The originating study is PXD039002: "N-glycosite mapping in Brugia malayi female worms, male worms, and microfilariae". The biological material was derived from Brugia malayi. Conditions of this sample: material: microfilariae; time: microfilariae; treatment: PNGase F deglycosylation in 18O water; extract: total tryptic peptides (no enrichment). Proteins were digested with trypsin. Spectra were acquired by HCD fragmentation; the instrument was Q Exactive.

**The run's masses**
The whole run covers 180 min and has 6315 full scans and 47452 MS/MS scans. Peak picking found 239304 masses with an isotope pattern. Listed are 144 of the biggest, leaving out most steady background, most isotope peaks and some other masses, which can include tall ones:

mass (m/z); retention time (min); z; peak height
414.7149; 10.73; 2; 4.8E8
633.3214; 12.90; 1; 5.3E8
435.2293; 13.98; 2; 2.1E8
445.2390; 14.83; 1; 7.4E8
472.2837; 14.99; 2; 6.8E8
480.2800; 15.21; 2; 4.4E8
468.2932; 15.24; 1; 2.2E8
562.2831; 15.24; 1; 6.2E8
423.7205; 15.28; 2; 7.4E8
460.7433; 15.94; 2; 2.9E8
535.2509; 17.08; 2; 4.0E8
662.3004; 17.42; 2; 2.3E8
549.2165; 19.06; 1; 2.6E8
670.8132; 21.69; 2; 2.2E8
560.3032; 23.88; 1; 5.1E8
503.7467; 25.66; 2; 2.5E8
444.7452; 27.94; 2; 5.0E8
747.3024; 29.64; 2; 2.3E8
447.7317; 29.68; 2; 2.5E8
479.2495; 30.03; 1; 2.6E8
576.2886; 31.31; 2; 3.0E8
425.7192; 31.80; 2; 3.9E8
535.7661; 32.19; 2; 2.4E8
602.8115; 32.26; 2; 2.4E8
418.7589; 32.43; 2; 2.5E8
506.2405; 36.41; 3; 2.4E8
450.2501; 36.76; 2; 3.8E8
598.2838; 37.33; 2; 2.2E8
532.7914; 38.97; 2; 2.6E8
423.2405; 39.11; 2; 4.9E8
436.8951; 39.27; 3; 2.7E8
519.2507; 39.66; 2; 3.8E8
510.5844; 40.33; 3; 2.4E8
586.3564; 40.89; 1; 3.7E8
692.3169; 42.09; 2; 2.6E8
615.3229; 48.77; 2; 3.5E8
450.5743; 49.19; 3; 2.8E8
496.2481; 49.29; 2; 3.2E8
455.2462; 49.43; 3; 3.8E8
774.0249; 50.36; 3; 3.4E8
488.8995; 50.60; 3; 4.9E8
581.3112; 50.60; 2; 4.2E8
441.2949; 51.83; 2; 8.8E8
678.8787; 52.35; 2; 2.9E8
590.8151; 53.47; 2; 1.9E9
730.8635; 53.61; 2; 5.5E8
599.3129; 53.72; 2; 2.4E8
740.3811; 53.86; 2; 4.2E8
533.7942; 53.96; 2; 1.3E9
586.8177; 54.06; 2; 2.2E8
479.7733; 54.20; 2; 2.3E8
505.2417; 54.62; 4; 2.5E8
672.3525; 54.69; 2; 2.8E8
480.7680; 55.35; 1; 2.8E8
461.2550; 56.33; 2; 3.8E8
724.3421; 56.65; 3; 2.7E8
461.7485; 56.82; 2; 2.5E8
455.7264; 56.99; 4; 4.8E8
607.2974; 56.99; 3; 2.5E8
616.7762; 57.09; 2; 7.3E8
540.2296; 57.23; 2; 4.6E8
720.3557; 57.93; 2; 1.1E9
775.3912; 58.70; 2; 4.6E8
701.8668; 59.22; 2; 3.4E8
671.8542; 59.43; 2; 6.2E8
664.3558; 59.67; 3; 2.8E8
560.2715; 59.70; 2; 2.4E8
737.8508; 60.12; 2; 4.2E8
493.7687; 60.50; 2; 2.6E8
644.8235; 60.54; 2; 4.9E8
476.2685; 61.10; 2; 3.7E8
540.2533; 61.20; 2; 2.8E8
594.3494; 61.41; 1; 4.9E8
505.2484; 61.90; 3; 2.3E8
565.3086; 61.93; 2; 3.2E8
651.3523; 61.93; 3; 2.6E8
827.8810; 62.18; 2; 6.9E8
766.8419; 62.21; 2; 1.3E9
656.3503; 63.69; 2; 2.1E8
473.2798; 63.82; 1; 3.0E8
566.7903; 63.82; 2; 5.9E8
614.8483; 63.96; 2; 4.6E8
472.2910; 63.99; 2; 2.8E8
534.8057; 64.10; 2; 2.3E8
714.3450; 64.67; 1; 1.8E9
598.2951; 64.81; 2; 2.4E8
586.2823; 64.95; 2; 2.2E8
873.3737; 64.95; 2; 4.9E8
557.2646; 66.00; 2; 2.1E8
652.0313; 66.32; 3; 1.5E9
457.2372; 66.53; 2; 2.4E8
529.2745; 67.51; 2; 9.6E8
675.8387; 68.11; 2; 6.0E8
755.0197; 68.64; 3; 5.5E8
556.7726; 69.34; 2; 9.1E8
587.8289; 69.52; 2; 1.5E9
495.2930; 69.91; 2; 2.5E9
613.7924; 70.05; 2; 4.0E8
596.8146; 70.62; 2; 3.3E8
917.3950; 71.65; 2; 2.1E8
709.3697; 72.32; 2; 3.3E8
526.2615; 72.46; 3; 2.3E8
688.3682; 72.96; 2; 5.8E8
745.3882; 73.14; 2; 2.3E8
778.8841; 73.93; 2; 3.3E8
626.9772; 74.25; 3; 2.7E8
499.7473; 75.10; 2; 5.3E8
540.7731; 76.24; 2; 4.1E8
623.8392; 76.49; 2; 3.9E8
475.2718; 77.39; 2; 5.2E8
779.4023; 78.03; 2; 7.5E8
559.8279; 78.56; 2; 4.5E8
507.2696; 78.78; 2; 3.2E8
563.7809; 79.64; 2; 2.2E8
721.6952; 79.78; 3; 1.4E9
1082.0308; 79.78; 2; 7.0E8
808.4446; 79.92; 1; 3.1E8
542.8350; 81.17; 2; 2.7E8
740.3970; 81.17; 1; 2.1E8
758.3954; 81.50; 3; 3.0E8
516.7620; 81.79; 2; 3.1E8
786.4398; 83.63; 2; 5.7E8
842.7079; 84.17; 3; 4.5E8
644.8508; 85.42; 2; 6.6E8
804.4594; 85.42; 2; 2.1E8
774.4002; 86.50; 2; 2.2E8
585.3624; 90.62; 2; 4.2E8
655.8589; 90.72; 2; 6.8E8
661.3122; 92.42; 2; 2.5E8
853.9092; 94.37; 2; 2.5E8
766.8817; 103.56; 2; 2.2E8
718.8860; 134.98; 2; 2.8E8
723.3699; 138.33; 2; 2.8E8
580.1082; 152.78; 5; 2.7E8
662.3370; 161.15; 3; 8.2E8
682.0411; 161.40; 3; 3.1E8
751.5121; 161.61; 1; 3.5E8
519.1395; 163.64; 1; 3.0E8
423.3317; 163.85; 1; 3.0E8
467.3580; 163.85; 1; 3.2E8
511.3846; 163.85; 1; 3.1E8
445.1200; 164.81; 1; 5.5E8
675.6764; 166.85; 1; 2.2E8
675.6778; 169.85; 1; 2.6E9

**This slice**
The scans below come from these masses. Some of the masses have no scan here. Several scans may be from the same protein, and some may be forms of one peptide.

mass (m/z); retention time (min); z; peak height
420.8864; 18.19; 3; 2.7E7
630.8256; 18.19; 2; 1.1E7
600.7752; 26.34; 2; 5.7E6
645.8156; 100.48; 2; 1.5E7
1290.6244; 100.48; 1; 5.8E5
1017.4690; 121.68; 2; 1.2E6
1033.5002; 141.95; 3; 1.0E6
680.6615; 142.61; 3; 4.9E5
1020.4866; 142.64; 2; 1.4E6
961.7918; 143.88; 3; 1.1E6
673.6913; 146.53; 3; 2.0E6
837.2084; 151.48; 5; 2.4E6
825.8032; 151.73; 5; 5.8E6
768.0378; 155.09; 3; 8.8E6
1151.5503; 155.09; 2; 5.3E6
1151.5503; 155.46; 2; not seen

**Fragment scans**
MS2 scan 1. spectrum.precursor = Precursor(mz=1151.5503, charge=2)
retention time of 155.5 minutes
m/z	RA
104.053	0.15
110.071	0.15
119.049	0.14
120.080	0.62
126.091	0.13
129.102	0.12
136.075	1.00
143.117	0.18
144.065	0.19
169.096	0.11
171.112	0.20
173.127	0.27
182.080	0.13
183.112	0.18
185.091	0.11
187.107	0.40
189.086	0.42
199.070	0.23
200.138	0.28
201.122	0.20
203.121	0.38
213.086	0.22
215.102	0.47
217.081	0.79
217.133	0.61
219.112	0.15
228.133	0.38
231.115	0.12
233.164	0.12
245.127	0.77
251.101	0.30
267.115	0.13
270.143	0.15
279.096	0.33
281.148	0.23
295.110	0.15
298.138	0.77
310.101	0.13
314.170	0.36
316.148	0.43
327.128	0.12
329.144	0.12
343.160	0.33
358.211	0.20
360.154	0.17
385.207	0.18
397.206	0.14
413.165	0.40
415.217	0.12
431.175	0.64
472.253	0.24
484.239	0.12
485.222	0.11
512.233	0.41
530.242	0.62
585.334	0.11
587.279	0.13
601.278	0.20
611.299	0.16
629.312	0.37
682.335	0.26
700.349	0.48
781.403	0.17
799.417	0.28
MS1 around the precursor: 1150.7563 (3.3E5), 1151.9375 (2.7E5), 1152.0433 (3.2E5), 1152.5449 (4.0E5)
Best hit: DTVDVVAVNDPFINIDYMVY
Probability: 0.90
Close rivals: none
Fragment matches: 104.053 is imm M, 120.080 is imm F, 136.075 is imm Y, 143.117 is int. VA-28, 171.112 is int. VA, 173.127 is int. TV-28, 182.080 is y1, 183.112 is int. TV-18, 185.091 is int. DP-28, 187.107 is int. VD-28, 189.086 is a2, 199.070 is b2-18, 200.138 is int. IN-28, 201.122 is int. TV, 203.121 is int. MV-28, 213.086 is int. DP, 215.102 is int. VD, 217.081 is b2, 217.133 is int. PF-28, 228.133 is int. IN, 231.115 is int. MV, 245.127 is int. PF, 251.101 is int. DY-28, 267.115 is int. YM-28, 279.096 is int. DY, 281.148 is y2, 295.110 is int. YM, 298.138 is b3-18, 314.170 is int. VDV, 316.148 is b3, 327.128 is int. NDP, 329.144 is int. VND, 343.160 is int. NID, 358.211 is int. PFI, 360.154 is int. DPF, 385.207 is int. DVVA, 413.165 is b4-18, 415.217 is int. TVDV, 431.175 is b4, 472.253 is int. PFIN, 512.233 is b5-18, 530.242 is b5, 585.334 is int. PFINI, 611.299 is b6-18, 629.312 is b6, 682.335 is b7-18, 700.349 is b7, 781.403 is b8-18, 799.417 is b8

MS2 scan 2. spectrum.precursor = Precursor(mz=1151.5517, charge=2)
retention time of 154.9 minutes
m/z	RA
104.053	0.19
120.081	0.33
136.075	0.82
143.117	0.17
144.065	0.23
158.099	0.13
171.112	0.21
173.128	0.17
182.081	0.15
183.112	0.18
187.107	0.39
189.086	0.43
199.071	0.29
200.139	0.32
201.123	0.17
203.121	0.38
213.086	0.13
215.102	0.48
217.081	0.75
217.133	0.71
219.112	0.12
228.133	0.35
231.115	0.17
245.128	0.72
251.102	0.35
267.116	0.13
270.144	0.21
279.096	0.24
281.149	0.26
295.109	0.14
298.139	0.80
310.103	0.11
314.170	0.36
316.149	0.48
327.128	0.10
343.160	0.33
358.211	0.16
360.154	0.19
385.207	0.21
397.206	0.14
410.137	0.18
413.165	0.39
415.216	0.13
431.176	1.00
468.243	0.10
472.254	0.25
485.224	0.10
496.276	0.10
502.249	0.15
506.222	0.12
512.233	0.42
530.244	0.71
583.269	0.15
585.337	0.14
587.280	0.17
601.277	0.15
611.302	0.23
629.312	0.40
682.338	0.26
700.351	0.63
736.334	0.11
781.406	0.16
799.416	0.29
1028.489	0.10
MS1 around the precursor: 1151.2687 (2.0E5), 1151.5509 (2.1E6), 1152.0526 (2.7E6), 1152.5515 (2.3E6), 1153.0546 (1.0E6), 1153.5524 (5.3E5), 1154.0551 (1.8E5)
Same precursor as scan 1. Shared peaks include that scan's b3, b4, b5, b6, b7, b8, y1 and y2.
Best hit: DTVDVVAVNDPFINIDYMVY
Probability: 0.99
Close rivals: none
Fragment matches: 104.053 is imm M, 120.081 is imm F, 136.075 is imm Y, 143.117 is int. VA-28, 171.112 is int. VA, 173.128 is int. TV-28, 182.081 is y1, 183.112 is int. TV-18, 187.107 is int. VD-28, 189.086 is a2, 199.071 is b2-18, 200.139 is int. IN-28, 201.123 is int. TV, 203.121 is int. MV-28, 213.086 is int. DP, 215.102 is int. VD, 217.081 is b2, 217.133 is int. PF-28, 228.133 is int. IN, 231.115 is int. MV, 245.128 is int. PF, 251.102 is int. DY-28, 267.116 is int. YM-28, 279.096 is int. DY, 281.149 is y2, 295.109 is int. YM, 298.139 is b3-18, 314.170 is int. VDV, 316.149 is b3, 327.128 is int. NDP, 343.160 is int. NID, 358.211 is int. PFI, 360.154 is int. DPF, 385.207 is int. DVVA, 410.137 is int. DYM, 413.165 is b4-18, 415.216 is int. TVDV, 431.176 is b4, 472.254 is int. PFIN, 502.249 is a5, 506.222 is int. NIDY, 512.233 is b5-18, 530.244 is b5, 585.337 is int. PFINI, 611.302 is b6-18, 629.312 is b6, 682.338 is b7-18, 700.351 is b7, 781.406 is b8-18, 799.416 is b8, 1028.489 is b10

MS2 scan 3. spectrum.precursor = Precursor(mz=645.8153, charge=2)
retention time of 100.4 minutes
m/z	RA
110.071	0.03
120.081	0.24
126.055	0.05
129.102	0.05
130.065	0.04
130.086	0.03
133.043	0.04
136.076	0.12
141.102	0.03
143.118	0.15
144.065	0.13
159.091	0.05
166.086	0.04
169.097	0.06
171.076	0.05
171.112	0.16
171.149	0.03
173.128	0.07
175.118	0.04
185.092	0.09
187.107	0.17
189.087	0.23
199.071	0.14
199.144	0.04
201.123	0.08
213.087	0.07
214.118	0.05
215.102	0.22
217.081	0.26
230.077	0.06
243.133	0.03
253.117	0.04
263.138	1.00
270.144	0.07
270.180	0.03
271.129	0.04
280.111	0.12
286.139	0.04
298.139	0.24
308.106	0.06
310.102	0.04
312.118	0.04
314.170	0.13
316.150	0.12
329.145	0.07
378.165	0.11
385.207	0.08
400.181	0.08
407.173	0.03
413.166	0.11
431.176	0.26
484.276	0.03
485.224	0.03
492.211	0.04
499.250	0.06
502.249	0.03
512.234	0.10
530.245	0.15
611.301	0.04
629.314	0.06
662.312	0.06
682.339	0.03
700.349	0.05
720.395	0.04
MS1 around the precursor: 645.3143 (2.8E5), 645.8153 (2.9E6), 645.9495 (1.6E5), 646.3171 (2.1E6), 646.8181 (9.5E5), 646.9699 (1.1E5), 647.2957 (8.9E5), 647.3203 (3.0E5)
Relative to scan 1, this peptide measures about 1011.47 Da lighter. Shared peaks include that scan's b2, b3, b4, b5, b6 and b7.
Best hit: DTVDVVAVNDPF
Probability: 0.99
Close rivals: none
Fragment matches: 120.081 is imm F, 143.118 is int. VA-28, 166.086 is y1, 171.112 is int. VA, 171.149 is int. VV-28, 173.128 is int. TV-28, 185.092 is int. DP-28, 187.107 is int. VD-28, 189.087 is a2, 199.071 is b2-18, 199.144 is int. VV, 201.123 is int. TV, 213.087 is int. DP, 214.118 is int. VN, 215.102 is int. VD, 217.081 is b2, 230.077 is int. ND, 263.138 is y2, 270.180 is int. VVA, 298.139 is b3-18, 314.170 is int. VDV, 316.150 is b3, 329.145 is int. VND, 378.165 is y3, 385.207 is int. DVVA, 400.181 is int. AVND, 413.166 is b4-18, 431.176 is b4, 492.211 is y4, 502.249 is a5, 512.234 is b5-18, 530.245 is b5, 611.301 is b6-18, 629.314 is b6, 662.312 is y6, 682.339 is b7-18, 700.349 is b7

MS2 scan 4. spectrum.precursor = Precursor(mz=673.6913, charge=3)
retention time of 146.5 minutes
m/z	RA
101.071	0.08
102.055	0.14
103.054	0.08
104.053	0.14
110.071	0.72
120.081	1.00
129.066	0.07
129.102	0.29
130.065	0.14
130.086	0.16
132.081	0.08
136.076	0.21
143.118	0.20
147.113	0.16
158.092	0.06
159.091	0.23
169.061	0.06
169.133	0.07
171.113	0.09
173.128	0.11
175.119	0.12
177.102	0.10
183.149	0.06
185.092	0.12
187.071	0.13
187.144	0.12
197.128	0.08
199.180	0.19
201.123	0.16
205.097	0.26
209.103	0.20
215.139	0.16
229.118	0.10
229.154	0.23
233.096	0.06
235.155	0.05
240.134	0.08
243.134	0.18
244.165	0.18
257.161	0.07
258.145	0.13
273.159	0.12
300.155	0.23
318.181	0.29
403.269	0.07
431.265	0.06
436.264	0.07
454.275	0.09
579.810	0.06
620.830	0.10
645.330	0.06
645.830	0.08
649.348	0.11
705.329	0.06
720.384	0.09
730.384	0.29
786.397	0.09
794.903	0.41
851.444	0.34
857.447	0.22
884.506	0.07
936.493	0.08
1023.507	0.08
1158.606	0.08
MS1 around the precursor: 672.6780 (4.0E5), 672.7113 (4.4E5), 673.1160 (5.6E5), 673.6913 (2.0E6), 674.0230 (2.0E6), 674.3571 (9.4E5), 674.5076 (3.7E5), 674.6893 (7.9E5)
Best hit: FGIIEGLMTTVHATTATQK
Probability: 0.99
Close rivals: none
Fragment matches: 101.071 is imm Q, 102.055 is imm E, 104.053 is imm M, 110.071 is imm H, 120.081 is imm F, 129.102 is y1-18, 130.086 is y1-17, 143.118 is int. GI-28, 147.113 is y1, 169.061 is int. EG-18, 171.113 is int. GI, 173.128 is int. TV-28, 177.102 is a2, 187.071 is int. EG, 201.123 is int. TV, 205.097 is b2, 209.103 is int. HA, 215.139 is int. IE-28, 233.096 is int. MT, 243.134 is int. IE, 257.161 is y2-18, 258.145 is y2-17, 300.155 is int. IEG, 318.181 is b3, 403.269 is a4, 431.265 is b4, 579.810 is y11^2, 645.330 is y12^2, 645.830 is y12^2 iso1, 649.348 is y6, 720.384 is y7, 730.384 is y14^2, 786.397 is y15-17^2, 794.903 is y15^2, 851.444 is y16^2, 857.447 is y8, 936.493 is y18^2, 1158.606 is y11

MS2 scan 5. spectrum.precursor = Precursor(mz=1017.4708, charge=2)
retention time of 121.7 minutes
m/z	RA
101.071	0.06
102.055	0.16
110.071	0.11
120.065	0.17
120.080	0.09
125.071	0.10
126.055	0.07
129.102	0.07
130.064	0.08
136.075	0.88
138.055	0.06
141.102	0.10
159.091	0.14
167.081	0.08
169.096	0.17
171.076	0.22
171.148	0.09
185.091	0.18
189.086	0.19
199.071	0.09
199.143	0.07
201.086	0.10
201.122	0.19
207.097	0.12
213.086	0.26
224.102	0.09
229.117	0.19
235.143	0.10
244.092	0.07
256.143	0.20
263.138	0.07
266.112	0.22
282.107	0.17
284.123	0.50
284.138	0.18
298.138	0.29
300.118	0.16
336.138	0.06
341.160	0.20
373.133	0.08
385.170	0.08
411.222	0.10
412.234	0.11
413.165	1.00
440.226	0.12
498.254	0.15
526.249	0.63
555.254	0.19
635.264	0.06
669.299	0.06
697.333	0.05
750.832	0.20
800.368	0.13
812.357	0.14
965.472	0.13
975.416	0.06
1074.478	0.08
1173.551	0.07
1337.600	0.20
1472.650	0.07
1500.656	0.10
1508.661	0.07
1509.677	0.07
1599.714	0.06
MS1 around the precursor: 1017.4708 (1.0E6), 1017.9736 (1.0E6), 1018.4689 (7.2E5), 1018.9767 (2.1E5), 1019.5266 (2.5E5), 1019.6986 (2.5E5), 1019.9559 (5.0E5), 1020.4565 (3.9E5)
Best hit: DPAEIPWGVDGAEYVVEST
Probability: 0.99
Close rivals: none
Fragment matches: 102.055 is y1-18, 120.065 is y1, 136.075 is imm Y, 141.102 is int. PA-28, 159.091 is imm W, 169.096 is int. PA, 171.148 is int. VV-28, 185.091 is a2, 189.086 is y2-18, 199.143 is int. VV, 201.086 is int. AE, 201.122 is int. VE-28, 207.097 is y2, 213.086 is b2, 229.117 is int. VE, 235.143 is int. YV-28, 244.092 is int. DGA, 256.143 is int. PW-28, 263.138 is int. YV, 266.112 is b3-18, 284.123 is b3, 284.138 is int. PW, 298.138 is int. PAE, 336.138 is y3, 341.160 is int. PWG, 373.133 is int. DGAE, 385.170 is a4, 411.222 is int. PAEI, 413.165 is b4, 440.226 is int. PWGV, 498.254 is a5, 526.249 is b5, 555.254 is int. PWGVD, 697.333 is y6, 965.472 is b9, 1337.600 is b13, 1500.656 is b14, 1599.714 is b15

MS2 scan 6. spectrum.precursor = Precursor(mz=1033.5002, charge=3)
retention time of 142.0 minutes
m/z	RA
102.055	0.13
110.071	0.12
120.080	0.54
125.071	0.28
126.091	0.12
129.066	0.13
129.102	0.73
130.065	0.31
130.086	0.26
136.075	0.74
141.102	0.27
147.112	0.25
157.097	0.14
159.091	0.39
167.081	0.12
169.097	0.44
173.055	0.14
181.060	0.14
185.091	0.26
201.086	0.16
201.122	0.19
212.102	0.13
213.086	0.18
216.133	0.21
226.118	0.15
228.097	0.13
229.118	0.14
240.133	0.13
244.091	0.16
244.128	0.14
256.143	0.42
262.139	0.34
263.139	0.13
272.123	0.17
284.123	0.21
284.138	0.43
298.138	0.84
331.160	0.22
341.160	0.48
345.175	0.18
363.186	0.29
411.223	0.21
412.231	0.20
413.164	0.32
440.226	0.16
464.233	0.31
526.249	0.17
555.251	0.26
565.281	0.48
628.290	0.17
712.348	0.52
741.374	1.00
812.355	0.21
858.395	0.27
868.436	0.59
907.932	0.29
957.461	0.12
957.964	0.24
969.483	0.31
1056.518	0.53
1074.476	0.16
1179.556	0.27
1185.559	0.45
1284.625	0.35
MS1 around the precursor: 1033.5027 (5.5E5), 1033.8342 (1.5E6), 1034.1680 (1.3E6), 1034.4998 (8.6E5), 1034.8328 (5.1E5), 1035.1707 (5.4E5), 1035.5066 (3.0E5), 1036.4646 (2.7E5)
Best hit: SKDPAEIPWGVDGAEYVVESTGVFTTTDK
Probability: 0.99
Close rivals: none
Fragment matches: 102.055 is imm E, 120.080 is imm F, 129.066 is int. GA, 129.102 is y1-18, 130.086 is y1-17, 136.075 is imm Y, 141.102 is int. PA-28, 147.112 is y1, 157.097 is int. GV, 159.091 is imm W, 169.097 is int. PA, 173.055 is int. DG, 185.091 is int. DP-28, 201.086 is int. AE, 201.122 is int. VE-28, 213.086 is int. DP, 216.133 is b2, 229.118 is int. VE, 244.091 is int. DGA, 244.128 is y2-18, 256.143 is int. PW-28, 262.139 is y2, 263.139 is int. YV, 272.123 is int. GVD, 284.123 is int. DPA, 284.138 is int. PW, 298.138 is int. PAE, 331.160 is b3, 341.160 is int. PWG, 345.175 is y3-18, 363.186 is y3, 411.223 is int. PAEI, 413.164 is int. DPAE, 440.226 is int. PWGV, 464.233 is y4, 555.251 is int. PWGVD, 565.281 is y5, 628.290 is b6, 712.348 is y6, 741.374 is b7, 858.395 is b16^2, 868.436 is y8, 907.932 is b17^2, 957.461 is b18^2, 957.964 is b18^2 iso1, 969.483 is y9, 1056.518 is y10, 1179.556 is y22^2, 1185.559 is y11, 1284.625 is y12

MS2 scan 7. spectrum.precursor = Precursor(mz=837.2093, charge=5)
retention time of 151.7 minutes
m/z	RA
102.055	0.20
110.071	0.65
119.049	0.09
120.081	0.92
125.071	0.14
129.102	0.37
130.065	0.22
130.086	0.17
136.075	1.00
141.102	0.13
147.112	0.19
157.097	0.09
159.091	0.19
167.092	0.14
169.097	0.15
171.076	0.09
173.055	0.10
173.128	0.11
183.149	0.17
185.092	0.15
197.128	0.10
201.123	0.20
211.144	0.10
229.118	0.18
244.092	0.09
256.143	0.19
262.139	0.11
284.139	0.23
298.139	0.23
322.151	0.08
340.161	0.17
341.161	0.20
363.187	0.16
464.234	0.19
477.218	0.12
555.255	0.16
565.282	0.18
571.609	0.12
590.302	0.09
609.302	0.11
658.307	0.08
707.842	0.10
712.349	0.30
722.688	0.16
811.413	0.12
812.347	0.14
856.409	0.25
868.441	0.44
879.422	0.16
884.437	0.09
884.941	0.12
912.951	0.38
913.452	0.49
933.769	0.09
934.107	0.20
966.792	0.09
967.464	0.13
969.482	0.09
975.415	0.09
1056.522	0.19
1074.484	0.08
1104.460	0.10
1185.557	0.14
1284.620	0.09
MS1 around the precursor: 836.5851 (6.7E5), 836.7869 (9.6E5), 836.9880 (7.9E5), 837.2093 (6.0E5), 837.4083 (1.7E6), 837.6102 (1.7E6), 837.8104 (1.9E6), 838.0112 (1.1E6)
Best hit: TTHHISVH[+57.0215]NSKDPAEIPWGVDGAEYVVESTGVFTTTDK
Probability: 0.35
Close rivals: TTHHISVHNSK[+57.0215]DPAEIPWGVDGAEYVVESTGVFTTTDK (0.35)
Fragment matches under the best match: 102.055 is imm E, 110.071 is imm H, 120.081 is imm F, 129.102 is y1-18, 130.086 is y1-17, 136.075 is imm Y, 141.102 is int. PA-28, 147.112 is y1, 157.097 is int. GV, 159.091 is imm W, 169.097 is int. PA, 173.055 is int. DG, 173.128 is int. IS-28, 183.149 is int. IP-28, 185.092 is b2-18, 201.123 is int. IS, 211.144 is int. IP, 229.118 is int. VE, 244.092 is int. DGA, 256.143 is int. PW-28, 262.139 is y2, 284.139 is int. PW, 298.139 is int. PAE, 322.151 is b3-18, 340.161 is b3, 341.161 is int. PWG, 363.187 is y3, 464.234 is y4, 477.218 is b4, 555.255 is int. PWGVD, 565.282 is y5, 590.302 is b5, 707.842 is b12^2, 712.349 is y6, 811.413 is y7, 856.409 is b15^2, 868.441 is y8, 879.422 is b24^3, 912.951 is b16^2, 913.452 is b16^2 iso1, 933.769 is b25^3, 934.107 is b25^3 iso1, 966.792 is b26^3, 969.482 is y9, 1056.522 is y10, 1185.557 is y11, 1284.620 is y12

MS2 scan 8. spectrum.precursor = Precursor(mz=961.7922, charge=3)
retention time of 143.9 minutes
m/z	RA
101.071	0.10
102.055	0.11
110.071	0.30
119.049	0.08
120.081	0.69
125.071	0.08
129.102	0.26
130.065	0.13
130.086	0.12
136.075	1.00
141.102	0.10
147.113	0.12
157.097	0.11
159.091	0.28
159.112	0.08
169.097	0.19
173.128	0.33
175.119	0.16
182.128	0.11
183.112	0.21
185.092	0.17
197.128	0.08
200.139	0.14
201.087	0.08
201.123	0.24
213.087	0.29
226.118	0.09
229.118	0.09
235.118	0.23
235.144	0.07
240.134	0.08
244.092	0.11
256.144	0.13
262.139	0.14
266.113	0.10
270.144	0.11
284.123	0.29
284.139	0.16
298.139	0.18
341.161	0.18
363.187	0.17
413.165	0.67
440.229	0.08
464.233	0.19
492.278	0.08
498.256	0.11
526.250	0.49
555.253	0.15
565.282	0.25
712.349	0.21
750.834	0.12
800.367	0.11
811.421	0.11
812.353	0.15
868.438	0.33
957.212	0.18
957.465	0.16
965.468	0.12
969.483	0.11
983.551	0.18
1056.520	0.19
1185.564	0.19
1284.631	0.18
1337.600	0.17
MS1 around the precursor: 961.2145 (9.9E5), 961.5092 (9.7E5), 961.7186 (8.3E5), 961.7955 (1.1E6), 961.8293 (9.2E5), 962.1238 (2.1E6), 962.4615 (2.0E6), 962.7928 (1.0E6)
Against scan 6, the neutral mass is about 215.12 Da lighter. The peaks in common include scan 6's y4, y5, y6, y8, y9, y10, y11 and y12. Shifted by that mass: scan 6's b6 to 413.165 (b4 here), b7 to 526.250 (b5 here).
Best hit: DPAEIPWGVDGAEYVVESTGVFTTTDK
Probability: 0.99
Close rivals: none
Fragment matches: 102.055 is imm E, 120.081 is imm F, 129.102 is y1-18, 130.086 is y1-17, 136.075 is imm Y, 141.102 is int. PA-28, 147.113 is y1, 157.097 is int. GV, 159.091 is imm W, 169.097 is int. PA, 185.092 is a2, 201.087 is int. AE, 201.123 is int. VE-28, 213.087 is b2, 229.118 is int. VE, 244.092 is int. DGA, 256.144 is int. PW-28, 262.139 is y2, 266.113 is b3-18, 284.123 is b3, 284.139 is int. PW, 298.139 is int. PAE, 341.161 is int. PWG, 363.187 is y3, 413.165 is b4, 440.229 is int. PWGV, 464.233 is y4, 498.256 is a5, 526.250 is b5, 555.253 is int. PWGVD, 565.282 is y5, 712.349 is y6, 811.421 is y7, 868.438 is y8, 965.468 is b9, 969.483 is y9, 1056.520 is y10, 1185.564 is y11, 1284.631 is y12, 1337.600 is b13

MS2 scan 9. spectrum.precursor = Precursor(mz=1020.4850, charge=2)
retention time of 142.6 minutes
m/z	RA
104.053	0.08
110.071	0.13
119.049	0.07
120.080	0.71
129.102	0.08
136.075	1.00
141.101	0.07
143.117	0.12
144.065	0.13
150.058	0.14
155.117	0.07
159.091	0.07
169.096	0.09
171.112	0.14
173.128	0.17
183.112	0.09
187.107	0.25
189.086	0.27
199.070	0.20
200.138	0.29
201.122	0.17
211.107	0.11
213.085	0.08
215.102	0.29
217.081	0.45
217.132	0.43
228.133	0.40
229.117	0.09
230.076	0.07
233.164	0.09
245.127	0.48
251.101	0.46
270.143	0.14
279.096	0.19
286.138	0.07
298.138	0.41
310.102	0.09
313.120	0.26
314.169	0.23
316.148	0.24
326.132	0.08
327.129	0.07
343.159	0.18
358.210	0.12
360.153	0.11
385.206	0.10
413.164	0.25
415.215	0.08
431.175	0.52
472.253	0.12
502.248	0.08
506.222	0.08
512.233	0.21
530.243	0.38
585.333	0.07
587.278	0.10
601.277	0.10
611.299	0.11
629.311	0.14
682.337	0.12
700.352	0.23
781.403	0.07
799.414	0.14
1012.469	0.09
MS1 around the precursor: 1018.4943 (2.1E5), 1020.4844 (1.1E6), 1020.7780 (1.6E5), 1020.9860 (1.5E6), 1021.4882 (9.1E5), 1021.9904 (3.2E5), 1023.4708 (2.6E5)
Compared with scan 1, the neutral mass is about 262.13 Da lighter. Shared peaks include scan 1's b2, b3, b4, b5, b6, b7 and b8.
Best hit: DTVDVVAVNDPFINIDYM
Probability: 0.99
Close rivals: none
Fragment matches: 104.053 is imm M, 120.080 is imm F, 136.075 is imm Y, 143.117 is int. VA-28, 150.058 is y1, 171.112 is int. VA, 173.128 is int. TV-28, 183.112 is int. TV-18, 187.107 is int. VD-28, 189.086 is a2, 199.070 is b2-18, 200.138 is int. IN-28, 201.122 is int. TV, 213.085 is int. DP, 215.102 is int. VD, 217.081 is b2, 217.132 is int. PF-28, 228.133 is int. IN, 229.117 is int. ID, 230.076 is int. ND, 245.127 is int. PF, 251.101 is int. DY-28, 279.096 is int. DY, 298.138 is b3-18, 313.120 is y2, 314.169 is int. VDV, 316.148 is b3, 327.129 is int. NDP, 343.159 is int. NID, 358.210 is int. PFI, 360.153 is int. DPF, 385.206 is int. DVVA, 413.164 is b4-18, 415.215 is int. TVDV, 431.175 is b4, 472.253 is int. PFIN, 502.248 is a5, 506.222 is int. NIDY, 512.233 is b5-18, 530.243 is b5, 585.333 is int. PFINI, 611.299 is b6-18, 629.311 is b6, 682.337 is b7-18, 700.352 is b7, 781.403 is b8-18, 799.414 is b8, 1012.469 is y8

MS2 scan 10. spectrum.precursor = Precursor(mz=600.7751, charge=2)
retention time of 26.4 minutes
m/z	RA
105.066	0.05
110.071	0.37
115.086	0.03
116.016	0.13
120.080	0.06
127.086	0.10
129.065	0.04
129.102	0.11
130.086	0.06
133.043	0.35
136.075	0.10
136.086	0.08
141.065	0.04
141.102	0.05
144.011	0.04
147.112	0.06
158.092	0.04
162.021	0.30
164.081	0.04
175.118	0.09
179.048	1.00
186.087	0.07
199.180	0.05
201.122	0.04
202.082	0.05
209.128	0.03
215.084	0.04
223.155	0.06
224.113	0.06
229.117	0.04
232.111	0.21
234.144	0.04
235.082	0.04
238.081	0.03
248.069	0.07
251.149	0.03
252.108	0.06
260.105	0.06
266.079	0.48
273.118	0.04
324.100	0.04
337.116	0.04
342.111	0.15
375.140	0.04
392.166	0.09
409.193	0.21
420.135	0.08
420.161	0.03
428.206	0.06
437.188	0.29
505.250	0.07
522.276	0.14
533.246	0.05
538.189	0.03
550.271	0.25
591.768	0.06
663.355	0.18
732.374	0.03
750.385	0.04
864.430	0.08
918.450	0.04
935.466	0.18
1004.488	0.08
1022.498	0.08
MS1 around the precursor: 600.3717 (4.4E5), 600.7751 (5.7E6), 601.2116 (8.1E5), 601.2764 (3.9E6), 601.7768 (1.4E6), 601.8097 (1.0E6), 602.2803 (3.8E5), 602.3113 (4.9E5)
Best hit: ANNHIISNASC[+57.0215]
Probability: 0.99
Close rivals: none
Fragment matches: 110.071 is imm H, 133.043 is imm C(cam), 158.092 is a2, 179.048 is y1, 186.087 is b2, 201.122 is int. IS, 202.082 is int. SN, 223.155 is int. HI-28, 224.113 is int. NH-28, 248.069 is y2-18, 251.149 is int. HI, 252.108 is int. NH, 266.079 is y2, 273.118 is int. SNA, 337.116 is y3, 409.193 is a4, 420.161 is b4-17, 437.188 is b4, 522.276 is a5, 533.246 is b5-17, 538.189 is y5, 550.271 is b5, 591.768 is precursor-18^2, 663.355 is b6, 732.374 is b7-18, 750.385 is b7, 864.430 is b8, 935.466 is b9, 1004.488 is b10-18, 1022.498 is b10

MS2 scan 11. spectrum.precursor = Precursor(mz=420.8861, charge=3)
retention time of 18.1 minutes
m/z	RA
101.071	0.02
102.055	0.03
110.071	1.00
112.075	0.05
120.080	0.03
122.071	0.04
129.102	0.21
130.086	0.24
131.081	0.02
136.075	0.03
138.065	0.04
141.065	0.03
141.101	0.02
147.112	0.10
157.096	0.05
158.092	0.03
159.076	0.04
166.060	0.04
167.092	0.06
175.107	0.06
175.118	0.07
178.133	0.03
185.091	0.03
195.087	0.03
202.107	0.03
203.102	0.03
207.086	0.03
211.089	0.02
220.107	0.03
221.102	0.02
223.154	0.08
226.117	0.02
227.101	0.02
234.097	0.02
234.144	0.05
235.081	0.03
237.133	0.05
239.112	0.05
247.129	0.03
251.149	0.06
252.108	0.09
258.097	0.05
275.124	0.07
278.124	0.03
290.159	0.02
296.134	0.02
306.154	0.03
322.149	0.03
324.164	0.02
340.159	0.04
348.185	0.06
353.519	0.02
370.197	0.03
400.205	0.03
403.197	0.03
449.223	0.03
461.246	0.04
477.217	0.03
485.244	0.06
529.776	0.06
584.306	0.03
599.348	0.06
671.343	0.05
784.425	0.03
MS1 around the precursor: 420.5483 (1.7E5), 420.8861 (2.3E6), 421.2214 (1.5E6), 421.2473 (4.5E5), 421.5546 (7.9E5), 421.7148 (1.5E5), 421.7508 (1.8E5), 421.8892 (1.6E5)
Best hit: TTHHISVHNSK
Probability: 0.99
Close rivals: none
Fragment matches: 110.071 is imm H, 129.102 is y1-18, 130.086 is y1-17, 147.112 is y1, 175.107 is a2, 185.091 is b2-18, 203.102 is b2, 223.154 is int. HI-28, 234.144 is y2, 237.133 is int. VH, 239.112 is b4^2, 247.129 is int. HH-28, 251.149 is int. HI, 252.108 is int. HN, 275.124 is int. HH, 306.154 is int. SVH-18, 322.149 is b3-18, 324.164 is int. SVH, 340.159 is b3, 348.185 is y3, 353.519 is y9^3, 449.223 is a4, 461.246 is y8^2, 477.217 is b4, 485.244 is y4, 529.776 is y9^2, 584.306 is y5, 671.343 is y6, 784.425 is y7

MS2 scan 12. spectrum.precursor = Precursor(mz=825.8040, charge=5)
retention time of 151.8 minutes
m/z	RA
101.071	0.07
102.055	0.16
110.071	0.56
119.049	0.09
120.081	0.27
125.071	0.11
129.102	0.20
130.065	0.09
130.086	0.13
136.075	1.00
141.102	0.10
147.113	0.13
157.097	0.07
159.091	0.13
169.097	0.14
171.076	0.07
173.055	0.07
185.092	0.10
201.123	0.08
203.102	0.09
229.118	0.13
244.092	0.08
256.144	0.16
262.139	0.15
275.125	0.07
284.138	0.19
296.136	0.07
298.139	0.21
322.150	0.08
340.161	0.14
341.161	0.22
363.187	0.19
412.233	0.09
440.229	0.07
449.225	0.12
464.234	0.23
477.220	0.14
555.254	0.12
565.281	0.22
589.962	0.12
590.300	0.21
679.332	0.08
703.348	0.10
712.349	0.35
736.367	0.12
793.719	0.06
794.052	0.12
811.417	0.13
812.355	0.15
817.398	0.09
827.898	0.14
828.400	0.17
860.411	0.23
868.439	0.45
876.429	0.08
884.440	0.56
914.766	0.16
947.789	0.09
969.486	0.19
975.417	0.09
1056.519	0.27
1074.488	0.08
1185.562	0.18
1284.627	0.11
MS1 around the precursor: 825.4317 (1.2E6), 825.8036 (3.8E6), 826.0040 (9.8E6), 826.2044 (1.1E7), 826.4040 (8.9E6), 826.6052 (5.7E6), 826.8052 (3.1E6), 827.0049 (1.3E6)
Relative to scan 6, the neutral mass is about 1026.50 Da heavier. Recurring here: scan 6's y4, y5, y6, y8, y9, y10, y11 and y12.
Best hit: TTHHISVHNSKDPAEIPWGVDGAEYVVESTGVFTTTDK
Probability: 0.99
Close rivals: none
Fragment matches: 102.055 is imm E, 110.071 is imm H, 120.081 is imm F, 129.102 is y1-18, 130.086 is y1-17, 136.075 is imm Y, 141.102 is int. PA-28, 147.113 is y1, 157.097 is int. GV, 159.091 is imm W, 169.097 is int. PA, 173.055 is int. DG, 185.092 is b2-18, 201.123 is int. IS, 203.102 is b2, 229.118 is int. VE, 244.092 is int. DGA, 256.144 is int. PW-28, 262.139 is y2, 275.125 is int. HH, 284.138 is int. PW, 298.139 is int. PAE, 322.150 is b3-18, 340.161 is b3, 341.161 is int. PWG, 363.187 is y3, 440.229 is int. PWGV, 449.225 is a4, 464.234 is y4, 477.220 is b4, 555.254 is int. PWGVD, 565.281 is y5, 589.962 is b16^3, 590.300 is b5, 679.332 is b12^2, 703.348 is b19^3, 712.349 is y6, 736.367 is b20^3, 793.719 is b22^3, 794.052 is b22^3 iso1, 811.417 is y7, 817.398 is b23^3, 827.898 is b15^2, 828.400 is b15^2 iso1, 860.411 is b24^3, 868.439 is y8, 884.440 is b16^2, 914.766 is b25^3, 947.789 is b26^3, 969.486 is y9, 1056.519 is y10, 1185.562 is y11, 1284.627 is y12

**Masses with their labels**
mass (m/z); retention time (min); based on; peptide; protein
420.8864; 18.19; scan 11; TTHHISVHNSK; G3PD
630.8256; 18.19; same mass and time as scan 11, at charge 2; TTHHISVHNSK; G3PD
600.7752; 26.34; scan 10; ANNHIISNASC[+57.0215]; G3PD
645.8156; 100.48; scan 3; DTVDVVAVNDPF; G3PD
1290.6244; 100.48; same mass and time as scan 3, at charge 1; DTVDVVAVNDPF; G3PD
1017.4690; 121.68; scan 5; DPAEIPWGVDGAEYVVEST; G3PD
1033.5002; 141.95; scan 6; SKDPAEIPWGVDGAEYVVESTGVFTTTDK; G3PD
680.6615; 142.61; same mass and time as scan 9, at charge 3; DTVDVVAVNDPFINIDYM; G3PD
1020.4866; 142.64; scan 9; DTVDVVAVNDPFINIDYM; G3PD
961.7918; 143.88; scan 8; DPAEIPWGVDGAEYVVESTGVFTTTDK; G3PD
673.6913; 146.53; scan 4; FGIIEGLMTTVHATTATQK; G3PD
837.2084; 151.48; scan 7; TTHHISVH[+57.0215]NSKDPAEIPWGVDGAEYVVESTGVFTTTDK (only a guess); G3PD, if the peptide is right
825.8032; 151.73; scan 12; TTHHISVHNSKDPAEIPWGVDGAEYVVESTGVFTTTDK; G3PD
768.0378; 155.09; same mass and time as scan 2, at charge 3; DTVDVVAVNDPFINIDYMVY; G3PD
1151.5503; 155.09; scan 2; DTVDVVAVNDPFINIDYMVY; G3PD
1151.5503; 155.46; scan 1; DTVDVVAVNDPFINIDYMVY; G3PD

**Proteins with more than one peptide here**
- Scans 1, 2, 3, 4, 5, 6, 8, 9, 10, 11 and 12: 10 peptides of Glyceraldehyde-3-phosphate dehydrogenase (G3PD, P48812). These scans cover residues 26-45, 74-111, 147-157 and 173-191 of its 339 residues. Scan 7 may belong here too.